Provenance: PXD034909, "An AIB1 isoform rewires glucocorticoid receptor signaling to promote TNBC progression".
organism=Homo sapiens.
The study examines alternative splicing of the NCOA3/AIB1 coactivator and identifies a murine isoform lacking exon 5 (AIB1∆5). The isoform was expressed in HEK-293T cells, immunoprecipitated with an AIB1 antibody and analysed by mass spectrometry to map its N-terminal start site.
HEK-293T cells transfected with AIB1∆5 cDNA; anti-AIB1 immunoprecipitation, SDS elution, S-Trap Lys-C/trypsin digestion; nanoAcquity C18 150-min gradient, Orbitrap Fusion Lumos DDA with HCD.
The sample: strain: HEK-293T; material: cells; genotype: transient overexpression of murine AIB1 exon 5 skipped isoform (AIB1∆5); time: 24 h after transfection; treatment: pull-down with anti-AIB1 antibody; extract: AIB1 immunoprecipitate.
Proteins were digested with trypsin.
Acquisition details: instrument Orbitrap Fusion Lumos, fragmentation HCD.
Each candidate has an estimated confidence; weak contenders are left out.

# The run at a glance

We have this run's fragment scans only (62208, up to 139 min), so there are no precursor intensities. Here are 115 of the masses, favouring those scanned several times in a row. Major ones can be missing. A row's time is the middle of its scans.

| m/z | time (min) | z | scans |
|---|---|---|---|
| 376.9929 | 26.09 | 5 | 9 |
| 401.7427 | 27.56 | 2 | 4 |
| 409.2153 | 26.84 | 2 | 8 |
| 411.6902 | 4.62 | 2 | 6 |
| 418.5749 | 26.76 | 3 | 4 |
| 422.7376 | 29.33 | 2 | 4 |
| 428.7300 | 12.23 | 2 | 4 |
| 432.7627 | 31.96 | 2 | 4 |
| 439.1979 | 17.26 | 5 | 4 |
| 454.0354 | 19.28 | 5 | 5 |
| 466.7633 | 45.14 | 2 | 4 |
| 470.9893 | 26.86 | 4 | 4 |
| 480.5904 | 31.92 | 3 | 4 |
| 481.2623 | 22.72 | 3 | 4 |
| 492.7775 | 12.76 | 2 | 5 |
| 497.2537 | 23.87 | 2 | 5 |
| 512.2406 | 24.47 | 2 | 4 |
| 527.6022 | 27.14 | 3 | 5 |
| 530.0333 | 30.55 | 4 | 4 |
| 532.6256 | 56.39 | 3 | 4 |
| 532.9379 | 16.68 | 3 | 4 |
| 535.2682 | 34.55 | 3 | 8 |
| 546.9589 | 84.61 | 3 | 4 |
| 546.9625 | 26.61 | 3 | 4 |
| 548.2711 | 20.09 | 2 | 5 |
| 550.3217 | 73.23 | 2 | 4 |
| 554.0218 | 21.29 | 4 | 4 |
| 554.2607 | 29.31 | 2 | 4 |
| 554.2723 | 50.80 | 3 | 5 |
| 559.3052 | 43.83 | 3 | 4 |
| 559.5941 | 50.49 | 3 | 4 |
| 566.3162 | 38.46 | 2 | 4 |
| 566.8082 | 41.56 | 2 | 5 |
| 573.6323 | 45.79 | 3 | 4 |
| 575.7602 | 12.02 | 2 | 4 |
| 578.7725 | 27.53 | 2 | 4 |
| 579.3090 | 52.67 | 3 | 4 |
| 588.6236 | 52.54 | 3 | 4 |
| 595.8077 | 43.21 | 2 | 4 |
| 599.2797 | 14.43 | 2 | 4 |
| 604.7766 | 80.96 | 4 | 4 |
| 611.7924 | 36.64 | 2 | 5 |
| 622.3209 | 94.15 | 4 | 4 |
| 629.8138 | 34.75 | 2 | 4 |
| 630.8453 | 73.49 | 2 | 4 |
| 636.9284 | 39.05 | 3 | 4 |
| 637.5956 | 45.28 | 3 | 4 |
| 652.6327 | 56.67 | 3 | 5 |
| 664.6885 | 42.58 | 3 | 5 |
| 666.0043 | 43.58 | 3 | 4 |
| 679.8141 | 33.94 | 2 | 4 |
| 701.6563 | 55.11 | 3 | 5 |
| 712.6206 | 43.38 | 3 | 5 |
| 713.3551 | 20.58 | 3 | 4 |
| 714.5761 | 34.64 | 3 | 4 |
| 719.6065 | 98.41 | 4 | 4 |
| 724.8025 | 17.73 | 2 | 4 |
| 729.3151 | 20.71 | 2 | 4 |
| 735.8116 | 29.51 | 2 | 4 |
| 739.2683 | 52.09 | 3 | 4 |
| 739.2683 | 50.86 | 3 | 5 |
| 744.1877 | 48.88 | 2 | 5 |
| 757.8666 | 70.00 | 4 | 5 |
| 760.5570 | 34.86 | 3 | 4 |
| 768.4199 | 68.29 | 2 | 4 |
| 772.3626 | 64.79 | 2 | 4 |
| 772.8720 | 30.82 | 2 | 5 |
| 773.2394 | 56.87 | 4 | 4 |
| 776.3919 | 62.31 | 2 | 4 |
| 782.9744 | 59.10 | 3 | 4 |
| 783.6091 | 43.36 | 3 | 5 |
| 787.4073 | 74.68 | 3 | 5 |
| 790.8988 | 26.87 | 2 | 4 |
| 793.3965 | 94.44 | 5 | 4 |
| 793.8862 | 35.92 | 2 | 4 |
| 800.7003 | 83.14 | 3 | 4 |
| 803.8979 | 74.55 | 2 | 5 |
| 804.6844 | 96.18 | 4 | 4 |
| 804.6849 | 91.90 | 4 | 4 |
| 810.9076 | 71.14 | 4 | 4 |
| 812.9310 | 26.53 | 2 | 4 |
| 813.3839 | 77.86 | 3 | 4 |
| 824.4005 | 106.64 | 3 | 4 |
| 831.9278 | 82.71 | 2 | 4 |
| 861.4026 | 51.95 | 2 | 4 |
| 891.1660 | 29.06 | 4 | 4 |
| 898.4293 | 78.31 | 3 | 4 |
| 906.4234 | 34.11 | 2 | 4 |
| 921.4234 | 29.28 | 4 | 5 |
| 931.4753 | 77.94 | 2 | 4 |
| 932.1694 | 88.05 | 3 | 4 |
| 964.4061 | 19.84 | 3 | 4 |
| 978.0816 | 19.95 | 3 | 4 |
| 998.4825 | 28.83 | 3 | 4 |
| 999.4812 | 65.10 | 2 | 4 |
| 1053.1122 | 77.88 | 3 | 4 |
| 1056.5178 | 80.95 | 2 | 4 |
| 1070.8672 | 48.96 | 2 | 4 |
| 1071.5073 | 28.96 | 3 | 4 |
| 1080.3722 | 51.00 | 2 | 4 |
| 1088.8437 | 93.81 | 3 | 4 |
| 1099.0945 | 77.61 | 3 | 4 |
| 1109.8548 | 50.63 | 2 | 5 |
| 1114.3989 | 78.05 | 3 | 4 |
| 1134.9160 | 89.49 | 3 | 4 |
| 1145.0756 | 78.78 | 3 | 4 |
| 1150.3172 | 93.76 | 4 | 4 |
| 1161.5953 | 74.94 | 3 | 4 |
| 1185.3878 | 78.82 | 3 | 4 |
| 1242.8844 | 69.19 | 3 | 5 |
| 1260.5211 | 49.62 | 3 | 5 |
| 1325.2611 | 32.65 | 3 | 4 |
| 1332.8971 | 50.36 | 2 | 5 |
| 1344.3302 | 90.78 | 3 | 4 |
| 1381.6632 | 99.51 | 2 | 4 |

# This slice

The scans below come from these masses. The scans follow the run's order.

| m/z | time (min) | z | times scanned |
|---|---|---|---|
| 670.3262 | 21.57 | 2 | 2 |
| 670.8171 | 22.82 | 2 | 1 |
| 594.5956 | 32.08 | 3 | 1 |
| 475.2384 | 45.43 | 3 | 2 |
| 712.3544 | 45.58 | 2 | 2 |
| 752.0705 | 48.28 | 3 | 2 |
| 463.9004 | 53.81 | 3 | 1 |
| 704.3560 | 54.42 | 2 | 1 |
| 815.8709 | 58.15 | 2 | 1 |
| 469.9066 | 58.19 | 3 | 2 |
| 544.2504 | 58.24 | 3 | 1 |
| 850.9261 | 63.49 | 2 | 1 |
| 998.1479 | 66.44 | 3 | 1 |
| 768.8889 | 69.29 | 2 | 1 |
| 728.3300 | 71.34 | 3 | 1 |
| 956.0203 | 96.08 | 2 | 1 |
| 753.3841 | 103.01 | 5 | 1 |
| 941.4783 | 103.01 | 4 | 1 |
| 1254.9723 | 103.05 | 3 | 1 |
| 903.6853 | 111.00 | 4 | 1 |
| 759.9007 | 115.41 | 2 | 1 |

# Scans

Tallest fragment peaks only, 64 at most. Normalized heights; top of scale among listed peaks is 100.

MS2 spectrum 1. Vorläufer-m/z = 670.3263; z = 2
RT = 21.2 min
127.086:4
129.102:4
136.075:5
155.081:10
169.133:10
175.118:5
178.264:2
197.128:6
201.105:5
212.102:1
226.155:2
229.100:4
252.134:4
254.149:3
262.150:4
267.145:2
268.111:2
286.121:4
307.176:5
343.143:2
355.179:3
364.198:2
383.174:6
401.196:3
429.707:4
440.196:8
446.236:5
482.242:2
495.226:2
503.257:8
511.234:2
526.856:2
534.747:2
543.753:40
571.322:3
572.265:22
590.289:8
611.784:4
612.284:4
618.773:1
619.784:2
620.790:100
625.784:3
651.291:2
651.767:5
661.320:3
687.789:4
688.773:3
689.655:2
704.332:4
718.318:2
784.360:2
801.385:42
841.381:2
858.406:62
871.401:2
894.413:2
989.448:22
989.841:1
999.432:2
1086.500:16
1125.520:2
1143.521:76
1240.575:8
Leading candidate: VPGPMGPNSGPSSR (confidence 0.99)
Fragment matches: 127.086 -> internal-PG-CO | 155.081 -> internal-PG | 169.133 -> a2 | 175.118 -> y1 | 197.128 -> b2 | 201.105 -> internal-PM-CO | 212.102 -> internal-PN | 226.155 -> a3 | 229.100 -> internal-PM | 252.134 -> internal-PGP | 254.149 -> b3 | 262.150 -> y2 | 286.121 -> internal-GPM | 343.143 -> internal-GPMG | 383.174 -> internal-PGPM | 401.196 -> y8^2+ | 429.707 -> y9^2+ | 440.196 -> internal-PGPMG | 446.236 -> y4 | 482.242 -> b5 | 495.226 -> y10^2+ | 503.257 -> y5 | 534.747 -> y11-H2O^2+ | 543.753 -> y11^2+ | 572.265 -> y12^2+ | 590.289 -> y6 | 611.784 -> y13-H2O^2+ | 612.284 -> y13-H2O^2+ M+1 | 620.790 -> y13^2+ | 661.320 -> p-H2O^2+ | 704.332 -> y7 | 784.360 -> y8-NH3 | 801.385 -> y8 | 841.381 -> y9-NH3 | 858.406 -> y9 | 894.413 -> b10 | 989.448 -> y10 | 1086.500 -> y11 | 1125.520 -> y12-H2O | 1143.521 -> y12 | 1240.575 -> y13

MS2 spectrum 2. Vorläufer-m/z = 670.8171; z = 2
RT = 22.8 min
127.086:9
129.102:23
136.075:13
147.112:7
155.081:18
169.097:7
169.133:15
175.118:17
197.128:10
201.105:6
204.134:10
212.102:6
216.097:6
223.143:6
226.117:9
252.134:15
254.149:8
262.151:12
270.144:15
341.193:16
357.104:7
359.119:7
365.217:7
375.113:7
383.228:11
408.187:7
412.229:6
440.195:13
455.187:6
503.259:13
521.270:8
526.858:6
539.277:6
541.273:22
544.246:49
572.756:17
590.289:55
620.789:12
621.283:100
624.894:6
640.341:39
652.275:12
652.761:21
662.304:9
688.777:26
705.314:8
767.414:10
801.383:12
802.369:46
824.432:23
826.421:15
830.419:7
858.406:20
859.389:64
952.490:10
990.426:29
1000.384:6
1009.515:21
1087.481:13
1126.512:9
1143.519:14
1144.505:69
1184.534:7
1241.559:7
Compared with scan 1, this peptide measures about 0.98 Da heavier. The peaks in common include scan 1's b2, b3, y1, y2, y5 and y6. Moved by the same mass: scan 1's y7 to 705.314, y8 to 802.369, y9 to 859.389, y10 to 990.426, y11 to 1087.481.
Leading candidate: VPGPMGPN[Deamidated]SGPSSR (confidence 0.99)
Fragment matches: 127.086 -> internal-PG-CO | 155.081 -> internal-PG | 169.133 -> a2 | 175.118 -> y1 | 197.128 -> b2 | 252.134 -> internal-PGP | 254.149 -> b3 | 262.151 -> y2 | 440.195 -> internal-PGPMG | 503.259 -> y5 | 544.246 -> y11^2+ | 572.756 -> y12^2+ | 590.289 -> y6 | 621.283 -> y13^2+ | 662.304 -> p-NH3^2+ | 705.314 -> y7 | 802.369 -> y8 | 859.389 -> y9 | 990.426 -> y10 | 1087.481 -> y11 | 1144.505 -> y12 | 1241.559 -> y13

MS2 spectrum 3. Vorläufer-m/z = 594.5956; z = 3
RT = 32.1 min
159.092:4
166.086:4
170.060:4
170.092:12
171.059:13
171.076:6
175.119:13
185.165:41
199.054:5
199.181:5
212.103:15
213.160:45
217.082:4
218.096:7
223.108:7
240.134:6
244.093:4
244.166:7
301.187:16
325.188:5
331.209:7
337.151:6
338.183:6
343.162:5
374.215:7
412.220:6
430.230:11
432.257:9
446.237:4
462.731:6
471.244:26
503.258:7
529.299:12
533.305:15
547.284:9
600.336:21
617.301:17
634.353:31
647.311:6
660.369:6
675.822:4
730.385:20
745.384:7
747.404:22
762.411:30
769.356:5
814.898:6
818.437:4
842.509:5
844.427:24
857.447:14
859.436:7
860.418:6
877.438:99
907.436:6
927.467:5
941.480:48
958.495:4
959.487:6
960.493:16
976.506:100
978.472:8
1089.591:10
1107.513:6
Leading candidate: GGGSC[Carbamidomethyl]SGSAGGGGSGSLPSQR picked at isotope +2 (confidence 0.45)
Fragment matches: 175.119 -> y1 | 600.336 -> y5 | 927.467 -> y10-H2O

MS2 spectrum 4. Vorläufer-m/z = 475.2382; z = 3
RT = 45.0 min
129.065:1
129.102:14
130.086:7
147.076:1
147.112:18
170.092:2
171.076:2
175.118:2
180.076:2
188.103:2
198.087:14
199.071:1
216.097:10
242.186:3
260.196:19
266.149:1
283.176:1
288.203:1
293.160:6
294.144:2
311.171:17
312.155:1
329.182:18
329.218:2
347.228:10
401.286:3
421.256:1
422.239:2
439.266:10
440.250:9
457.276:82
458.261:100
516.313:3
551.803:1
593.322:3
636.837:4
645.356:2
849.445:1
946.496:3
Leading candidate: SSM[Oxidation]RPGFEDIIR (confidence 0.90)
Fragment matches: 147.076 -> a2 | 175.118 -> y1 | 288.203 -> y2 | 401.286 -> y3 | 516.313 -> y4 | 551.803 -> y9^2+ | 645.356 -> y5 | 849.445 -> y7 | 946.496 -> y8

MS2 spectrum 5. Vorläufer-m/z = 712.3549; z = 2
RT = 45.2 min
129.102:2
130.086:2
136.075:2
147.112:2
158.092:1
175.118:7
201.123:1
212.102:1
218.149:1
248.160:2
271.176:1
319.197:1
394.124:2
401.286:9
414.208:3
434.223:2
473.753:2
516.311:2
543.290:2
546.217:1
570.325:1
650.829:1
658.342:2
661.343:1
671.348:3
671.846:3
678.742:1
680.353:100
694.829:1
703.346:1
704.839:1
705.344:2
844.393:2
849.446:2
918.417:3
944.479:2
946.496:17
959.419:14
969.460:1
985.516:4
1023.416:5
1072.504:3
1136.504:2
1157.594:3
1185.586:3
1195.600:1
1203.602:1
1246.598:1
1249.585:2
The same neutral mass as scan 4, in a different charge state and at about the same time. The peaks in common include scan 4's y1, y3, y4, y7 and y8.
Leading candidate: SSM[Oxidation]RPGFEDIIR (confidence 0.99)
Fragment matches: 158.092 -> y1-NH3 | 175.118 -> y1 | 271.176 -> y2-NH3 | 401.286 -> y3 | 414.208 -> b4-CH4SO | 473.753 -> y8^2+ | 516.311 -> y4 | 543.290 -> y9-NH3^2+ | 546.217 -> internal-PGFED | 680.353 -> p-CH4SO^2+ | 703.346 -> p-H2O^2+ | 844.393 -> b8-CH4SO | 849.446 -> y7 | 946.496 -> y8 | 959.419 -> b9-CH4SO | 1023.416 -> b9 | 1072.504 -> b10-CH4SO | 1136.504 -> b10 | 1185.586 -> b11-CH4SO | 1249.585 -> b11

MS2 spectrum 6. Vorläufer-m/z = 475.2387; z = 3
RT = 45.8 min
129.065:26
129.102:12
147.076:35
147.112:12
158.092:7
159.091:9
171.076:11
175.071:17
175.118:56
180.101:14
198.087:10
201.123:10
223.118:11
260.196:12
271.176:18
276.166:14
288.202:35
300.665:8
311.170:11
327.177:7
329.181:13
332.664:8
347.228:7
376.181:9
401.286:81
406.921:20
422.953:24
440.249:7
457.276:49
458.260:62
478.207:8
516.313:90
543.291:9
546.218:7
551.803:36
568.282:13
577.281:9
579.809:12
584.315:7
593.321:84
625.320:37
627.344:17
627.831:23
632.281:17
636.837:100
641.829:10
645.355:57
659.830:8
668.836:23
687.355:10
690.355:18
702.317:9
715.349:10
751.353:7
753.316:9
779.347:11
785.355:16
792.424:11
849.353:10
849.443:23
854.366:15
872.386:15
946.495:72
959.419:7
The same neutral mass as scan 5, in a different charge state. The peaks in common include scan 5's y1, y3, y4, y7 and y8.
Leading candidate: SSM[Oxidation]RPGFEDIIR (confidence 0.99)
Fragment matches: 147.076 -> a2 | 158.092 -> y1-NH3 | 175.071 -> b2 | 175.118 -> y1 | 271.176 -> y2-NH3 | 288.202 -> y2 | 401.286 -> y3 | 478.207 -> b4 | 516.313 -> y4 | 543.291 -> y9-NH3^2+ | 546.218 -> internal-PGFED | 551.803 -> y9^2+ | 568.282 -> b6-CH4SO | 593.321 -> y10-CH4SO^2+ | 625.320 -> y10^2+ | 627.344 -> y5-H2O | 632.281 -> b6 | 636.837 -> y11-CH4SO^2+ | 645.355 -> y5 | 659.830 -> y11-H2O^2+ | 668.836 -> y11^2+ | 715.349 -> b7-CH4SO | 751.353 -> a7 | 779.347 -> b7 | 792.424 -> y6 | 849.443 -> y7 | 946.495 -> y8 | 959.419 -> b9-CH4SO

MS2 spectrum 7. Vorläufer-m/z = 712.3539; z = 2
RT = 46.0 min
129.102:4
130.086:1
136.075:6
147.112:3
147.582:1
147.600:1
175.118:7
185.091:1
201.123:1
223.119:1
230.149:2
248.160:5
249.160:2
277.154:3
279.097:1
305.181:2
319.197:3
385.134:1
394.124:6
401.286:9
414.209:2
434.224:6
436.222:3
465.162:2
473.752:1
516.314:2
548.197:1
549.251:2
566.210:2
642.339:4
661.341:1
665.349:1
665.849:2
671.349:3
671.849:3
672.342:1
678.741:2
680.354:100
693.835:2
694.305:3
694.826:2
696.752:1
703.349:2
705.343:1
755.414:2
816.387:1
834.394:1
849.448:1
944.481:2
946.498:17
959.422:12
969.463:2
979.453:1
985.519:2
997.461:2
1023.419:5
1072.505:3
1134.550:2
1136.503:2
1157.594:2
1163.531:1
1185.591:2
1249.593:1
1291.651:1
The same neutral mass as scan 4, in a different charge state. The peaks in common include that scan's y1, y3, y4, y7 and y8.
Leading candidate: SSM[Oxidation]RPGFEDIIR (confidence 0.99)
Fragment matches: 175.118 -> y1 | 401.286 -> y3 | 414.209 -> b4-CH4SO | 473.752 -> y8^2+ | 516.314 -> y4 | 680.354 -> p-CH4SO^2+ | 703.349 -> p-H2O^2+ | 849.448 -> y7 | 946.498 -> y8 | 959.422 -> b9-CH4SO | 1023.419 -> b9 | 1072.505 -> b10-CH4SO | 1136.503 -> b10 | 1185.591 -> b11-CH4SO | 1249.593 -> b11

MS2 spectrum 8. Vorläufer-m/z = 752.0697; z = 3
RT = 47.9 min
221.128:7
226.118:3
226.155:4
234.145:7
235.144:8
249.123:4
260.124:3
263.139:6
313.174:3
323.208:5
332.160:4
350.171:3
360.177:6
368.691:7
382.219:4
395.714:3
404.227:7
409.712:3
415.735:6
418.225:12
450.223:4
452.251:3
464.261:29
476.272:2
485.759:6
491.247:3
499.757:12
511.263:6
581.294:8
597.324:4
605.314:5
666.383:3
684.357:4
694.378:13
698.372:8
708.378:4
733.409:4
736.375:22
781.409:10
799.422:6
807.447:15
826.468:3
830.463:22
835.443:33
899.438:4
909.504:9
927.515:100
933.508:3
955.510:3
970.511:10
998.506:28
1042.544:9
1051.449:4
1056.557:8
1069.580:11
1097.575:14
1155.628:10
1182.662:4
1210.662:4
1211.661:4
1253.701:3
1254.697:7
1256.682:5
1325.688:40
Leading candidate: VLMATNRPDTLDPALM[Oxidation]R[Methyl]PGR (confidence 0.30) / VLMATNRPDTLDPALMR[Methyl]P[Oxidation]GR (confidence 0.05)
Fragment matches (best match): 332.160 -> internal-ALM[Oxidation] | 415.735 -> y7^2+ | 464.261 -> y8^2+ | 491.247 -> b9-NH3^2+ | 499.757 -> b9^2+ | 830.463 -> y7 | 927.515 -> y8 | 970.511 -> a9 | 998.506 -> b9 | 1042.544 -> y9 | 1155.628 -> y10 | 1256.682 -> y11

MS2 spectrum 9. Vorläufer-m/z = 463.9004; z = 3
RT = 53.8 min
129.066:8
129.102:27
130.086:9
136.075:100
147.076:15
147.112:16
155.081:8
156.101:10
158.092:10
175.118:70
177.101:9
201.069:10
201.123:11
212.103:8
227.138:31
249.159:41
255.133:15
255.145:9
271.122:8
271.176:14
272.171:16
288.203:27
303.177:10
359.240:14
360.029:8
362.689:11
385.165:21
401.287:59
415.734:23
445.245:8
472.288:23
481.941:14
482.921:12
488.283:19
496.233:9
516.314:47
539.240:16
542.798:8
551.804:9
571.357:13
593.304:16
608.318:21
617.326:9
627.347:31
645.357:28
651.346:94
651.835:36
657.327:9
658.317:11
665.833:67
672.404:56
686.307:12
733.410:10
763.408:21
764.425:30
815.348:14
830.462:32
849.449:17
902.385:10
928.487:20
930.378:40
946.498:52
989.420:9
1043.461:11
Against scan 4, the neutral mass is about 34.01 Da lighter. Recurring here: that scan's y1, y2, y3, y4, y5, y7, y8 and y9^2+.
Leading candidate: SS[Dehydrated]MRPGFEDIIR (confidence 0.80)
Fragment matches: 129.066 -> a2 | 158.092 -> y1-NH3 | 175.118 -> y1 | 271.176 -> y2-NH3 | 288.203 -> y2 | 401.287 -> y3 | 516.314 -> y4 | 542.798 -> y9-H2O^2+ | 551.804 -> y9^2+ | 608.318 -> y10-H2O^2+ | 617.326 -> y10^2+ | 627.347 -> y5-H2O | 645.357 -> y5 | 651.835 -> y11^2+ | 849.449 -> y7 | 928.487 -> y8-H2O | 946.498 -> y8 | 989.420 -> b9

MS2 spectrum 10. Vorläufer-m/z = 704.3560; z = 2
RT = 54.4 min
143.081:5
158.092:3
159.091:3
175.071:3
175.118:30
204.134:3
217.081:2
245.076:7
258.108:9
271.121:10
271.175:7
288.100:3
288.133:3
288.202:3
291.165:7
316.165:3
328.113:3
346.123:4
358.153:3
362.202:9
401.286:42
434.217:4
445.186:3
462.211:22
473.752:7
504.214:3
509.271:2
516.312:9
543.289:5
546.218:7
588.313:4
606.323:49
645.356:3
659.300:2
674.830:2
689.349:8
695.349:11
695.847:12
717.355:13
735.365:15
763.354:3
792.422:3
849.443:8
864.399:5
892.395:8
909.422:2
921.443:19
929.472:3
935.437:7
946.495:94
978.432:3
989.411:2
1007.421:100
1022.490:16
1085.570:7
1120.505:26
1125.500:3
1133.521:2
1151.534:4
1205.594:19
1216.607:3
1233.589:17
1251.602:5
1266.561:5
Compared with scan 4, the neutral mass is about 16.00 Da lighter. Shared peaks include scan 4's y1, y2, y3, y4, y5, y7 and y8.
Leading candidate: SSMRPGFEDIIR (confidence 0.99)
Fragment matches: 158.092 -> y1-NH3 | 175.071 -> b2 | 175.118 -> y1 | 217.081 -> internal-ED-CO | 245.076 -> internal-ED | 271.175 -> y2-NH3 | 288.100 -> b3-H2O | 288.202 -> y2 | 401.286 -> y3 | 434.217 -> a4 | 445.186 -> b4-NH3 | 462.211 -> b4 | 473.752 -> y8^2+ | 504.214 -> b9^2+ | 516.312 -> y4 | 543.289 -> y9-NH3^2+ | 546.218 -> internal-PGFED | 645.356 -> y5 | 659.300 -> internal-PGFEDI | 695.349 -> p-H2O^2+ | 695.847 -> p-NH3^2+ | 763.354 -> b7 | 792.422 -> y6 | 849.443 -> y7 | 864.399 -> a8 | 892.395 -> b8 | 929.472 -> y8-NH3 | 946.495 -> y8 | 989.411 -> b9-H2O | 1007.421 -> b9 | 1085.570 -> y9-NH3 | 1120.505 -> b10 | 1205.594 -> a11 | 1216.607 -> y10-NH3 | 1233.589 -> b11
Probably co-isolated: AADETWEPFASGK (2+, m/z 704.82): 143.081 -> b2 | 204.134 -> y2 | 258.108 -> b3 | 291.165 -> y3 | 362.202 -> y4 | 509.271 -> y5 | 606.323 -> y6 | 735.365 -> y7 | 921.443 -> y8 | 1022.490 -> y9 | 1151.534 -> y10 | 1266.561 -> y11

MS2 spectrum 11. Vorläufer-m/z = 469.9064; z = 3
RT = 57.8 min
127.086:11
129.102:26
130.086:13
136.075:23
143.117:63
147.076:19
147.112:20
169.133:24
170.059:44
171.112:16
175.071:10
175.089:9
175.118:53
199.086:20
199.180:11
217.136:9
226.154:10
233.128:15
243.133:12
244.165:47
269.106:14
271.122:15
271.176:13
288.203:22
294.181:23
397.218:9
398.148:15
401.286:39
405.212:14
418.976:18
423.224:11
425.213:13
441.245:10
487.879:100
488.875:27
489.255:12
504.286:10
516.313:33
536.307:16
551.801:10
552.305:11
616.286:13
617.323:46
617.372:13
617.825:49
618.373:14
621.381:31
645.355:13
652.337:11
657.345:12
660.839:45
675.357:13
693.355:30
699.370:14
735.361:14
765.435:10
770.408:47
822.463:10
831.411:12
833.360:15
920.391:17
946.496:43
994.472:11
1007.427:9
The same neutral mass as scan 10, at another charge, but 3 min later. The peaks in common include scan 10's b2, b9, y1, y2, y3, y4, y5 and y8.
Leading candidate: SSMRPGFEDIIR (confidence 0.99)
Fragment matches: 147.076 -> a2 | 175.071 -> b2 | 175.118 -> y1 | 271.176 -> y2-NH3 | 288.203 -> y2 | 401.286 -> y3 | 516.313 -> y4 | 551.801 -> y9^2+ | 552.305 -> y9^2+ M+1 | 616.286 -> b6 | 617.323 -> y10^2+ | 617.825 -> y10^2+ M+1 | 645.355 -> y5 | 660.839 -> y11^2+ | 946.496 -> y8 | 1007.427 -> b9

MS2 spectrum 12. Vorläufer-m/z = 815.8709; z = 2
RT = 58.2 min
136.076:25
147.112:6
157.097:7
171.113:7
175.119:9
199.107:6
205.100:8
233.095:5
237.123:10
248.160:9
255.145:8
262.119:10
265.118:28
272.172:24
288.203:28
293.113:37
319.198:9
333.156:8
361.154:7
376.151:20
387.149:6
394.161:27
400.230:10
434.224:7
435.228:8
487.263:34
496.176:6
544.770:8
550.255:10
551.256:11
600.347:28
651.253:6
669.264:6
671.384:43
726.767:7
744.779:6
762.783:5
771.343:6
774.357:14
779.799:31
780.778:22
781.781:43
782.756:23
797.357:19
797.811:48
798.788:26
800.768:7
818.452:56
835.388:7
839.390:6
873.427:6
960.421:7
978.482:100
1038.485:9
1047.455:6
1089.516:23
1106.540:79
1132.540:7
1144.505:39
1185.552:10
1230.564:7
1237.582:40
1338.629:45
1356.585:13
Leading candidate: YETMQC[Carbamidomethyl]FALSQPR (confidence 0.99)
Fragment matches: 136.076 -> Y immonium | 175.119 -> y1 | 205.100 -> internal-TM-CO | 233.095 -> internal-TM | 255.145 -> y2-NH3 | 265.118 -> a2 | 272.172 -> y2 | 293.113 -> b2 | 361.154 -> internal-TMQ | 376.151 -> b3-H2O | 394.161 -> b3 | 400.230 -> y3 | 487.263 -> y4 | 544.770 -> y9-H2O^2+ | 600.347 -> y5 | 671.384 -> y6 | 818.452 -> y7 | 978.482 -> y8 | 1089.516 -> y9-NH3 | 1106.540 -> y9 | 1237.582 -> y10 | 1338.629 -> y11
Probably co-isolated: TPSSDVLVFDYTKHPSKPDPSGEC[Carbamidomethyl]NPDLR (4+, m/z 815.39): 199.107 -> b2 | 288.203 -> y2 | 774.357 -> y6 | 960.421 -> y8 | 1047.455 -> y9 | 1144.505 -> y10 | 1356.585 -> y12

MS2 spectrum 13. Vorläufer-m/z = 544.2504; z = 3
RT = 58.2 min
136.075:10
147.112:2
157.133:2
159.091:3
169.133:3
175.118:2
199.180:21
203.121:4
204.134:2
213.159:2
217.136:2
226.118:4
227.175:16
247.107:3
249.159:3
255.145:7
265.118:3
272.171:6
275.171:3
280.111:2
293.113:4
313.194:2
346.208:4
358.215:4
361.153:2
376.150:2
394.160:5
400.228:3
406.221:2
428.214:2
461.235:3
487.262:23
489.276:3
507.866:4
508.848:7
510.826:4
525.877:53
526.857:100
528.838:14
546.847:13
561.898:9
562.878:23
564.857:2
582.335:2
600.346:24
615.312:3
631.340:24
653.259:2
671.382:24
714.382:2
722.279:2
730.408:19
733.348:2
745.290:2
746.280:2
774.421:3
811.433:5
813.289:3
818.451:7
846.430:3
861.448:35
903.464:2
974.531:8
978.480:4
The same neutral mass as scan 12, at another charge and at about the same time. Recurring here: that scan's y1, y2, y3, y4, y5, y6, y7 and y8.
Leading candidate: YETMQC[Carbamidomethyl]FALSQPR (confidence 0.99)
Fragment matches: 136.075 -> Y immonium | 175.118 -> y1 | 255.145 -> y2-NH3 | 265.118 -> a2 | 272.171 -> y2 | 293.113 -> b2 | 361.153 -> internal-TMQ | 376.150 -> b3-H2O | 394.160 -> b3 | 400.228 -> y3 | 487.262 -> y4 | 582.335 -> y5-H2O | 600.346 -> y5 | 653.259 -> b5 | 671.382 -> y6 | 813.289 -> b6 | 818.451 -> y7 | 978.480 -> y8

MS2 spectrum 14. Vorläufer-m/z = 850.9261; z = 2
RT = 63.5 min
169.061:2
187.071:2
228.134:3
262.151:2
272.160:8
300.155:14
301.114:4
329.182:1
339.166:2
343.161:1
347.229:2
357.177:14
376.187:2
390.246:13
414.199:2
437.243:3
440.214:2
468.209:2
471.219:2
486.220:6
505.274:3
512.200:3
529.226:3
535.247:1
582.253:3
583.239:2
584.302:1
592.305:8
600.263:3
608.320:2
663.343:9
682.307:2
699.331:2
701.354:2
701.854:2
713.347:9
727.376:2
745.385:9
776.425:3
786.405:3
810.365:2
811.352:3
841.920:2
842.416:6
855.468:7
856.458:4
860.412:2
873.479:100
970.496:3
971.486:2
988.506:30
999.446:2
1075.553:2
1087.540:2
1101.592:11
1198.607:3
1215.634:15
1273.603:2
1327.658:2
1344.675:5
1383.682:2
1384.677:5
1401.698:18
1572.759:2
Leading candidate: [Acetyl]-SGLGENLDPLASDSRK (confidence 0.99)
Fragment matches: 169.061 -> b2-H2O | 187.071 -> b2 | 228.134 -> internal-NL | 272.160 -> a3 | 300.155 -> b3 | 301.114 -> internal-GEN | 329.182 -> a4 | 339.166 -> b4-H2O | 343.161 -> internal-NLD | 357.177 -> b4 | 390.246 -> y3 | 414.199 -> internal-LGEN | 437.243 -> y8^2+ | 440.214 -> internal-NLDP | 468.209 -> b5-H2O | 486.220 -> b5 | 505.274 -> y4 | 582.253 -> b6-H2O | 583.239 -> b6-NH3 | 592.305 -> y5 | 600.263 -> b6 | 608.320 -> y11^2+ | 663.343 -> y6 | 701.354 -> y13^2+ | 701.854 -> y13^2+ M+1 | 713.347 -> b7 | 776.425 -> y7 | 786.405 -> y15^2+ | 810.365 -> b8-H2O | 811.352 -> b8-NH3 | 841.920 -> p-H2O^2+ | 842.416 -> p-NH3^2+ | 855.468 -> y8-H2O | 856.458 -> y8-NH3 | 873.479 -> y8 | 970.496 -> y9-H2O | 971.486 -> y9-NH3 | 988.506 -> y9 | 1101.592 -> y10 | 1198.607 -> y11-NH3 | 1215.634 -> y11 | 1327.658 -> y12-NH3 | 1344.675 -> y12 | 1383.682 -> y13-H2O | 1384.677 -> y13-NH3 | 1401.698 -> y13

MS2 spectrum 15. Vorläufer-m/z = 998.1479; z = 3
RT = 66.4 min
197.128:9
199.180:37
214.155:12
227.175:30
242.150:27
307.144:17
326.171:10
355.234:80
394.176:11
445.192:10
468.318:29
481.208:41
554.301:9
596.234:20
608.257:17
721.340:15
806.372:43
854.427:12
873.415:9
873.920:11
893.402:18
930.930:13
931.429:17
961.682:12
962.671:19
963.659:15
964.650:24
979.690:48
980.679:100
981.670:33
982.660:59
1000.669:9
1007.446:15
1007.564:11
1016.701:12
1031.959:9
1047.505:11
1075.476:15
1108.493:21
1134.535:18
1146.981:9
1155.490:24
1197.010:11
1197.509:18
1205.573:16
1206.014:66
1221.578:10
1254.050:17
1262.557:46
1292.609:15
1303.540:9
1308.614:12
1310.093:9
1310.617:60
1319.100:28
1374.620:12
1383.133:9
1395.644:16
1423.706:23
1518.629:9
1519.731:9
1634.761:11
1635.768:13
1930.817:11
Leading candidate: LLQLLTC[Carbamidomethyl]SSDDRGHSSLTNSPLDSSC[Carbamidomethyl]K picked at isotope +1 (confidence 0.99)
Fragment matches: 199.180 -> a2 | 214.155 -> internal-LQ-CO | 227.175 -> b2 | 242.150 -> internal-LQ | 307.144 -> y2 | 326.171 -> internal-PLD | 355.234 -> b3 | 394.176 -> y3 | 468.318 -> b4 | 481.208 -> y4 | 596.234 -> y5 | 806.372 -> y7 | 873.415 -> y16^2+ | 873.920 -> y16^2+ M+1 | 893.402 -> y8 | 930.930 -> y17^2+ | 931.429 -> y17^2+ M+1 | 1007.446 -> y9 | 1031.959 -> y19^2+ | 1075.476 -> y20^2+ | 1108.493 -> y10 | 1146.981 -> y21-NH3^2+ | 1155.490 -> y21^2+ | 1197.010 -> y22-H2O^2+ | 1197.509 -> y22-NH3^2+ | 1206.014 -> y22^2+ | 1221.578 -> y11 | 1254.050 -> y23-NH3^2+ | 1262.557 -> y23^2+ | 1308.614 -> y12 | 1310.093 -> y24-H2O^2+ | 1319.100 -> y24^2+ | 1374.620 -> y25-NH3^2+ | 1383.133 -> y25^2+ | 1395.644 -> y13

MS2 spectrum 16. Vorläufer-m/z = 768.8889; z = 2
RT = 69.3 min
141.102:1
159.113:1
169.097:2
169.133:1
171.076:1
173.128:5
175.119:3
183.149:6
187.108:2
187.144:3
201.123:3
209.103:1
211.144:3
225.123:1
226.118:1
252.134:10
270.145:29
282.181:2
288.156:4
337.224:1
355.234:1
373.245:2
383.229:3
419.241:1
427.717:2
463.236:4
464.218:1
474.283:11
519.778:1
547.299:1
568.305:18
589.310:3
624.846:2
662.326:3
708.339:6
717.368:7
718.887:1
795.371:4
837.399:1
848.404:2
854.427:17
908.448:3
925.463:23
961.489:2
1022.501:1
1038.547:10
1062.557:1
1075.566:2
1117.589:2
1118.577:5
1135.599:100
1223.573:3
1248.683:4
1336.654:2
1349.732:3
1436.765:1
Leading candidate: TVLSNNLSPFAMDK (confidence 0.90)
Fragment matches: 173.128 -> a2 | 201.123 -> b2 | 383.229 -> b4-H2O | 464.218 -> y4 | 708.339 -> y6 | 795.371 -> y7 | 908.448 -> y8 | 1022.501 -> y9 | 1223.573 -> y11 | 1336.654 -> y12

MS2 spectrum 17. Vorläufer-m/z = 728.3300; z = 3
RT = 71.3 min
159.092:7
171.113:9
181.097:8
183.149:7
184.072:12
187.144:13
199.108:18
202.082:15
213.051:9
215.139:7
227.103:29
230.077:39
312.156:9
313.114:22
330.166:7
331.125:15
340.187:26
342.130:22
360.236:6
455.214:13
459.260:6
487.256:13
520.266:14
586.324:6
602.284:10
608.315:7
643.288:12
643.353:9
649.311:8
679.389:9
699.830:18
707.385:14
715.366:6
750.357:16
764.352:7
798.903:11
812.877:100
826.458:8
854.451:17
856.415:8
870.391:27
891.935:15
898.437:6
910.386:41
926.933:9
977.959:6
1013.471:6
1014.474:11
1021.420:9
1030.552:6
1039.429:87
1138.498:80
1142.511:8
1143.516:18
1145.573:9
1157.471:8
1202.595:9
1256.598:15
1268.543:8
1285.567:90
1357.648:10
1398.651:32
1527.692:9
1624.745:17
Leading candidate: NDTLDPELFVEC[Carbamidomethyl]TEC[Carbamidomethyl]GRK (confidence 0.99)
Fragment matches: 187.144 -> internal-TL-CO | 199.108 -> internal-PE-CO | 202.082 -> a2 | 213.051 -> b2-NH3 | 215.139 -> internal-TL | 227.103 -> internal-PE | 230.077 -> b2 | 312.156 -> internal-DTL-H2O | 313.114 -> b3-H2O | 330.166 -> internal-DTL | 331.125 -> b3 | 340.187 -> internal-PEL | 342.130 -> internal-DPE | 360.236 -> y3 | 455.214 -> internal-LDPE | 487.256 -> internal-PELF | 520.266 -> y4 | 586.324 -> internal-PELFV | 643.288 -> y10^2+ | 649.311 -> y5 | 699.830 -> y11^2+ | 715.366 -> internal-PELFVE | 750.357 -> y6 | 764.352 -> y12^2+ | 812.877 -> y13^2+ | 870.391 -> y14^2+ | 910.386 -> y7 | 926.933 -> y15^2+ | 1021.420 -> y8-H2O | 1039.429 -> y8 | 1138.498 -> y9 | 1268.543 -> y10-NH3 | 1285.567 -> y10 | 1398.651 -> y11 | 1527.692 -> y12 | 1624.745 -> y13

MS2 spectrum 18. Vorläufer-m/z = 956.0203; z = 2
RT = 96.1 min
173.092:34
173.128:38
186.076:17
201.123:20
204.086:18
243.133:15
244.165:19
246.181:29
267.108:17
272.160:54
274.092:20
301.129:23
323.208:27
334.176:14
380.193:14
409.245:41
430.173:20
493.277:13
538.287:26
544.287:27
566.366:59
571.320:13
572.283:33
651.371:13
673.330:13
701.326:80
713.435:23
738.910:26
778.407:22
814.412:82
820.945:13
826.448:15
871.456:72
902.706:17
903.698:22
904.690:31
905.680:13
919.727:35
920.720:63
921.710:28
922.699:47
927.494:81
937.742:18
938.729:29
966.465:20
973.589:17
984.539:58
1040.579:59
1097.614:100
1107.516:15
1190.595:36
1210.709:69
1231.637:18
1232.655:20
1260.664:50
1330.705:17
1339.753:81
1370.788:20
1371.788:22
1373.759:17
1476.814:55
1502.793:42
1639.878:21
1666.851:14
Leading candidate: TAVYHEILIGYLEYVK (confidence 0.99)
Fragment matches: 173.092 -> b2 | 243.133 -> internal-EI | 244.165 -> a3 | 246.181 -> y2 | 267.108 -> internal-HE | 272.160 -> b3 | 301.129 -> internal-YH | 334.176 -> internal-AVY | 380.193 -> internal-HEI | 409.245 -> y3 | 430.173 -> internal-YHE | 493.277 -> internal-HEIL | 538.287 -> y4 | 544.287 -> a5 | 572.283 -> b5 | 651.371 -> y5 | 673.330 -> a6 | 701.326 -> b6 | 738.910 -> y12^2+ | 814.412 -> b7 | 871.456 -> y7 | 927.494 -> b8 | 984.539 -> y8 | 1040.579 -> b9 | 1210.709 -> y10 | 1260.664 -> b11 | 1339.753 -> y11 | 1373.759 -> b12 | 1476.814 -> y12 | 1502.793 -> b13 | 1639.878 -> y13

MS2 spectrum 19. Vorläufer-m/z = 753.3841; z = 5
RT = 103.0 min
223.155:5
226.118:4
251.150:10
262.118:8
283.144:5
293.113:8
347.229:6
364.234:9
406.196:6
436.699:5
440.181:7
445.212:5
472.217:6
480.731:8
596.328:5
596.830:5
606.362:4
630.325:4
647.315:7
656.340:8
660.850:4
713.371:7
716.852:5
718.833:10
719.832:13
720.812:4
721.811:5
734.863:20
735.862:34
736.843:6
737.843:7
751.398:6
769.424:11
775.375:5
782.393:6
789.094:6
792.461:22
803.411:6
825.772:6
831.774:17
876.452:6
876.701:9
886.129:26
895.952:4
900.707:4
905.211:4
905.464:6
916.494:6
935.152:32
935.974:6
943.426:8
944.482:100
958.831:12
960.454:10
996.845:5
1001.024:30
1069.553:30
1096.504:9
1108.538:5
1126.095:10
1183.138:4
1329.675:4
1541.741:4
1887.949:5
Leading candidate: FNKEQQNAFYEILHLPNLNEEQRN[Deamidated]GFIQSLK (confidence 0.95)
Fragment matches: 223.155 -> internal-LH-CO | 251.150 -> internal-LH | 262.118 -> b2 | 293.113 -> internal-YE | 347.229 -> y3 | 364.234 -> internal-ILH | 406.196 -> internal-YEI | 436.699 -> b7-NH3^2+ | 440.181 -> internal-FYE | 445.212 -> b7^2+ | 472.217 -> b8-NH3^2+ | 480.731 -> b8^2+ | 596.328 -> y10^2+ | 596.830 -> y10^2+ M+1 | 647.315 -> b5 | 660.850 -> y11^2+ | 713.371 -> y18^3+ | 716.852 -> y12-NH3^2+ | 775.375 -> b6 | 782.393 -> y13^2+ | 792.461 -> y7 | 831.774 -> y21^3+ | 886.129 -> y22^3+ | 895.952 -> y15^2+ | 935.152 -> y23^3+ | 935.974 -> y16-NH3^2+ | 943.426 -> b8-NH3 | 944.482 -> y16^2+ | 958.831 -> y24^3+ | 960.454 -> b8 | 996.845 -> y25^3+ | 1001.024 -> y17^2+ | 1069.553 -> y18^2+ | 1126.095 -> y19^2+ | 1887.949 -> y16

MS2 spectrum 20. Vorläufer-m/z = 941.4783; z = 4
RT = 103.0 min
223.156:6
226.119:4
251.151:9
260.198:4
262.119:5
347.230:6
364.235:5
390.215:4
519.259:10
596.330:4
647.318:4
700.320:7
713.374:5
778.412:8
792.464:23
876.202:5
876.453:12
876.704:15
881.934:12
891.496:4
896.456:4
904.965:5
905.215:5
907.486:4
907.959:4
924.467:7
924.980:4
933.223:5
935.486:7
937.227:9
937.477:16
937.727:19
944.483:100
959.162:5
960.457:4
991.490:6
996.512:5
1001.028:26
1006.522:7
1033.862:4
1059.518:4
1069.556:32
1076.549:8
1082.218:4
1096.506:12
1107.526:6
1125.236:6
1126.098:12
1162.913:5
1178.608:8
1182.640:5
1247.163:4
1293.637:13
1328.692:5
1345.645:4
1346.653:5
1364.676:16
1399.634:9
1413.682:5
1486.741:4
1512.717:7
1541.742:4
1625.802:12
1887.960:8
The same neutral mass as scan 19, at another charge and at about the same time. The peaks in common include scan 19's y7, y10^2+, y16, y16^2+, y17^2+, y18^2+, y18^3+ and y19^2+.
Leading candidate: FNKEQQNAFYEILHLPNLNEEQRN[Deamidated]GFIQSLK (confidence 0.95)
Fragment matches: 223.156 -> internal-LH-CO | 251.151 -> internal-LH | 260.198 -> y2 | 262.119 -> b2 | 347.230 -> y3 | 364.235 -> internal-ILH | 390.215 -> b3 | 519.259 -> b4 | 596.330 -> y10^2+ | 647.318 -> b5 | 700.320 -> b11^2+ | 713.374 -> y18^3+ | 792.464 -> y7 | 876.202 -> y29^4+ | 876.453 -> y29^4+ M+1 | 876.704 -> y29^4+ M+2 | 881.934 -> b14^2+ | 907.486 -> y8 | 935.486 -> y16-H2O^2+ | 937.227 -> p-NH3^4+ | 937.477 -> p-NH3^4+ M+1 | 937.727 -> p-NH3^4+ M+2 | 944.483 -> y16^2+ | 960.457 -> b8 | 1001.028 -> y17^2+ | 1069.556 -> y18^2+ | 1082.218 -> y27^3+ | 1107.526 -> b9 | 1125.236 -> y28^3+ | 1126.098 -> y19^2+ | 1182.640 -> y20^2+ | 1247.163 -> y21^2+ | 1328.692 -> y22^2+ | 1399.634 -> b11 | 1512.717 -> b12 | 1625.802 -> b13 | 1887.960 -> y16

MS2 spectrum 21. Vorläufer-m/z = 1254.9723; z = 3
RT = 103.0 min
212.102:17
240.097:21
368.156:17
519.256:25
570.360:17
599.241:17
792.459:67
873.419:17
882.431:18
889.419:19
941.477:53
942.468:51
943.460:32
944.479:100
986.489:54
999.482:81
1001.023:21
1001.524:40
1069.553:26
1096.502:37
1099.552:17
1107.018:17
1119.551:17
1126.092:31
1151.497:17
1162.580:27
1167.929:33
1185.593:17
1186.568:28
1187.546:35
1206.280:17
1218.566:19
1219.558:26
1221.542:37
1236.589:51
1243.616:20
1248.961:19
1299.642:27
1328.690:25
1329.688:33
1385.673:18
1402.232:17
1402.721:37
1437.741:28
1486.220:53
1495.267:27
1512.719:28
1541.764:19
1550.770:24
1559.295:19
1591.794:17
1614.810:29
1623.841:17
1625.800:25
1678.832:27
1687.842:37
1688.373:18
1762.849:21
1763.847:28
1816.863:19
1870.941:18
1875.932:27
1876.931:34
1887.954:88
The same neutral mass as scan 19, in a different charge state and at about the same time. Recurring here: scan 19's y7, y16, y16^2+, y17^2+, y18^2+ and y19^2+.
Leading candidate: FNKEQQNAFYEILHLPNLNEEQRN[Deamidated]GFIQSLK (confidence 0.85)
Fragment matches: 519.256 -> b4 | 570.360 -> y5-H2O | 792.459 -> y7 | 873.419 -> b14-NH3^2+ | 889.419 -> b7 | 944.479 -> y16^2+ | 1001.023 -> y17^2+ | 1001.524 -> y17^2+ M+1 | 1069.553 -> y18^2+ | 1126.092 -> y19^2+ | 1167.929 -> y29^3+ | 1248.961 -> p-H2O^3+ | 1328.690 -> y22^2+ | 1402.232 -> y23^2+ | 1437.741 -> y24^2+ | 1486.220 -> b24^2+ | 1512.719 -> b12 | 1625.800 -> b13 | 1678.832 -> y28-NH3^2+ | 1762.849 -> b14 | 1763.847 -> b14 M+1 | 1870.941 -> y16-NH3 | 1875.932 -> b15 | 1876.931 -> b15 M+1 | 1887.954 -> y16

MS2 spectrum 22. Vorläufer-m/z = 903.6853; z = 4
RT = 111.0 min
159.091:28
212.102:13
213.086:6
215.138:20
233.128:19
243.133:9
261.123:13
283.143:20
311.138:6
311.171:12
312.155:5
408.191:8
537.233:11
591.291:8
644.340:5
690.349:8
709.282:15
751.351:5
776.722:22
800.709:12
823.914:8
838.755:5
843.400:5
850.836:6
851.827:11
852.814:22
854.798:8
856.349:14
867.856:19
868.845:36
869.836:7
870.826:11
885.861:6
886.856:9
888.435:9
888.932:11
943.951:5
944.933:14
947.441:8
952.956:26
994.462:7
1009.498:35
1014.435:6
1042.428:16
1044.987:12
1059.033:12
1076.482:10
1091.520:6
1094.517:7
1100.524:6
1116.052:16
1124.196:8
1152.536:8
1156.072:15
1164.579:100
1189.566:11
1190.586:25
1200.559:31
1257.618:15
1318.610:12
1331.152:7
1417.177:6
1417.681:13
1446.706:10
Leading candidate: ELPYFEGDFWPNVLEESIKELEQEEEERK (confidence 0.99)
Fragment matches: 159.091 -> W immonium | 212.102 -> internal-PN | 215.138 -> a2 | 233.128 -> internal-PY-CO | 243.133 -> b2 | 261.123 -> internal-PY | 283.143 -> internal-YF-CO | 311.138 -> internal-YF | 311.171 -> internal-PNV | 408.191 -> internal-PYF | 537.233 -> internal-PYFE | 709.282 -> internal-PYFEGD | 776.722 -> y19^3+ | 823.914 -> y13^2+ | 838.755 -> y20^3+ | 888.435 -> y14^2+ | 888.932 -> y14^2+ M+1 | 943.951 -> y15-H2O^2+ | 947.441 -> y7 | 952.956 -> y15^2+ | 1009.498 -> y16^2+ | 1059.033 -> y17^2+ | 1076.482 -> y8 | 1091.520 -> y26^3+ | 1116.052 -> y18^2+ | 1156.072 -> y19-NH3^2+ | 1164.579 -> y19^2+ | 1189.566 -> y9 | 1257.618 -> y20^2+ | 1318.610 -> y10 | 1331.152 -> y21^2+ | 1417.177 -> y23^2+ | 1417.681 -> y23^2+ M+1 | 1446.706 -> y11

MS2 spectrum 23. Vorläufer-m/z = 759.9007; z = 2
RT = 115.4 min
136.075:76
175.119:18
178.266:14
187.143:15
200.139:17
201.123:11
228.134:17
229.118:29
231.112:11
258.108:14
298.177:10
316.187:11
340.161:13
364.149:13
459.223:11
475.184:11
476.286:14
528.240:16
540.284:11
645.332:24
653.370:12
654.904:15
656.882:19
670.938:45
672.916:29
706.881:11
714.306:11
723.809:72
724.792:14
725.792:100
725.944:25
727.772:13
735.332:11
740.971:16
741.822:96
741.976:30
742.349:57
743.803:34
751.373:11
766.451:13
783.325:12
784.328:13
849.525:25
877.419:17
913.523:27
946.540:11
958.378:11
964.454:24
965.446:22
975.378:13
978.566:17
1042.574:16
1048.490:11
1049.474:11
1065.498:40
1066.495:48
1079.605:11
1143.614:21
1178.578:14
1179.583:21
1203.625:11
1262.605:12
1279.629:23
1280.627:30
Leading candidate: IDFTEFLLM[Oxidation]VFK (confidence 0.90)
Fragment matches: 201.123 -> a2 | 229.118 -> b2 | 459.223 -> b4-H2O | 476.286 -> y4-CH4SO | 540.284 -> y4 | 653.370 -> y5 | 735.332 -> b6-H2O | 766.451 -> y6 | 849.525 -> y7-CH4SO | 913.523 -> y7 | 978.566 -> y8-CH4SO | 1042.574 -> y8 | 1143.614 -> y9
Probably co-isolated: TPQNSADC[Carbamidomethyl]TYNLSSTLTLTSTQYNSHK (4+, m/z 758.85): 528.240 -> b5 | 714.306 -> b7 | 877.419 -> y7 | 964.454 -> y8 | 975.378 -> b9 | 1065.498 -> y9 | 1178.578 -> y10 | 1279.629 -> y11

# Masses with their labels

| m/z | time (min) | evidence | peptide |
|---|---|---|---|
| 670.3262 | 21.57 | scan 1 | VPGPMGPNSGPSSR |
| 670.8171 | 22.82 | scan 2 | VPGPMGPN[Deamidated]SGPSSR |
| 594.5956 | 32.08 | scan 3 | GGGSC[Carbamidomethyl]SGSAGGGGSGSLPSQR picked at isotope +2 (only a guess) |
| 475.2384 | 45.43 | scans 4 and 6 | SSM[Oxidation]RPGFEDIIR |
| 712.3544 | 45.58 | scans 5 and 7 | SSM[Oxidation]RPGFEDIIR |
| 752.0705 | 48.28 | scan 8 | VLMATNRPDTLDPALM[Oxidation]R[Methyl]PGR (only a guess) |
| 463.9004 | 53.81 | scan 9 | SS[Dehydrated]MRPGFEDIIR (uncertain) |
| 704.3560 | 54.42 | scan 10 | SSMRPGFEDIIR |
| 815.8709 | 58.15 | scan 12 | YETMQC[Carbamidomethyl]FALSQPR |
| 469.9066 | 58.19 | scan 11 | SSMRPGFEDIIR |
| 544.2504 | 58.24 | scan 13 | YETMQC[Carbamidomethyl]FALSQPR |
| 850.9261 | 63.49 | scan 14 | [Acetyl]-SGLGENLDPLASDSRK |
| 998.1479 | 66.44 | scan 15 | LLQLLTC[Carbamidomethyl]SSDDRGHSSLTNSPLDSSC[Carbamidomethyl]K picked at isotope +1 |
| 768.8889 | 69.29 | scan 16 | TVLSNNLSPFAMDK |
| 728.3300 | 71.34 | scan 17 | NDTLDPELFVEC[Carbamidomethyl]TEC[Carbamidomethyl]GRK |
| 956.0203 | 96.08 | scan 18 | TAVYHEILIGYLEYVK |
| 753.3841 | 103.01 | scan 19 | FNKEQQNAFYEILHLPNLNEEQRN[Deamidated]GFIQSLK |
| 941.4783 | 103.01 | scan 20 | FNKEQQNAFYEILHLPNLNEEQRN[Deamidated]GFIQSLK |
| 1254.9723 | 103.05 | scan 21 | FNKEQQNAFYEILHLPNLNEEQRN[Deamidated]GFIQSLK |
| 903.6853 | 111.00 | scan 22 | ELPYFEGDFWPNVLEESIKELEQEEEERK |
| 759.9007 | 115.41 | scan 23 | IDFTEFLLM[Oxidation]VFK |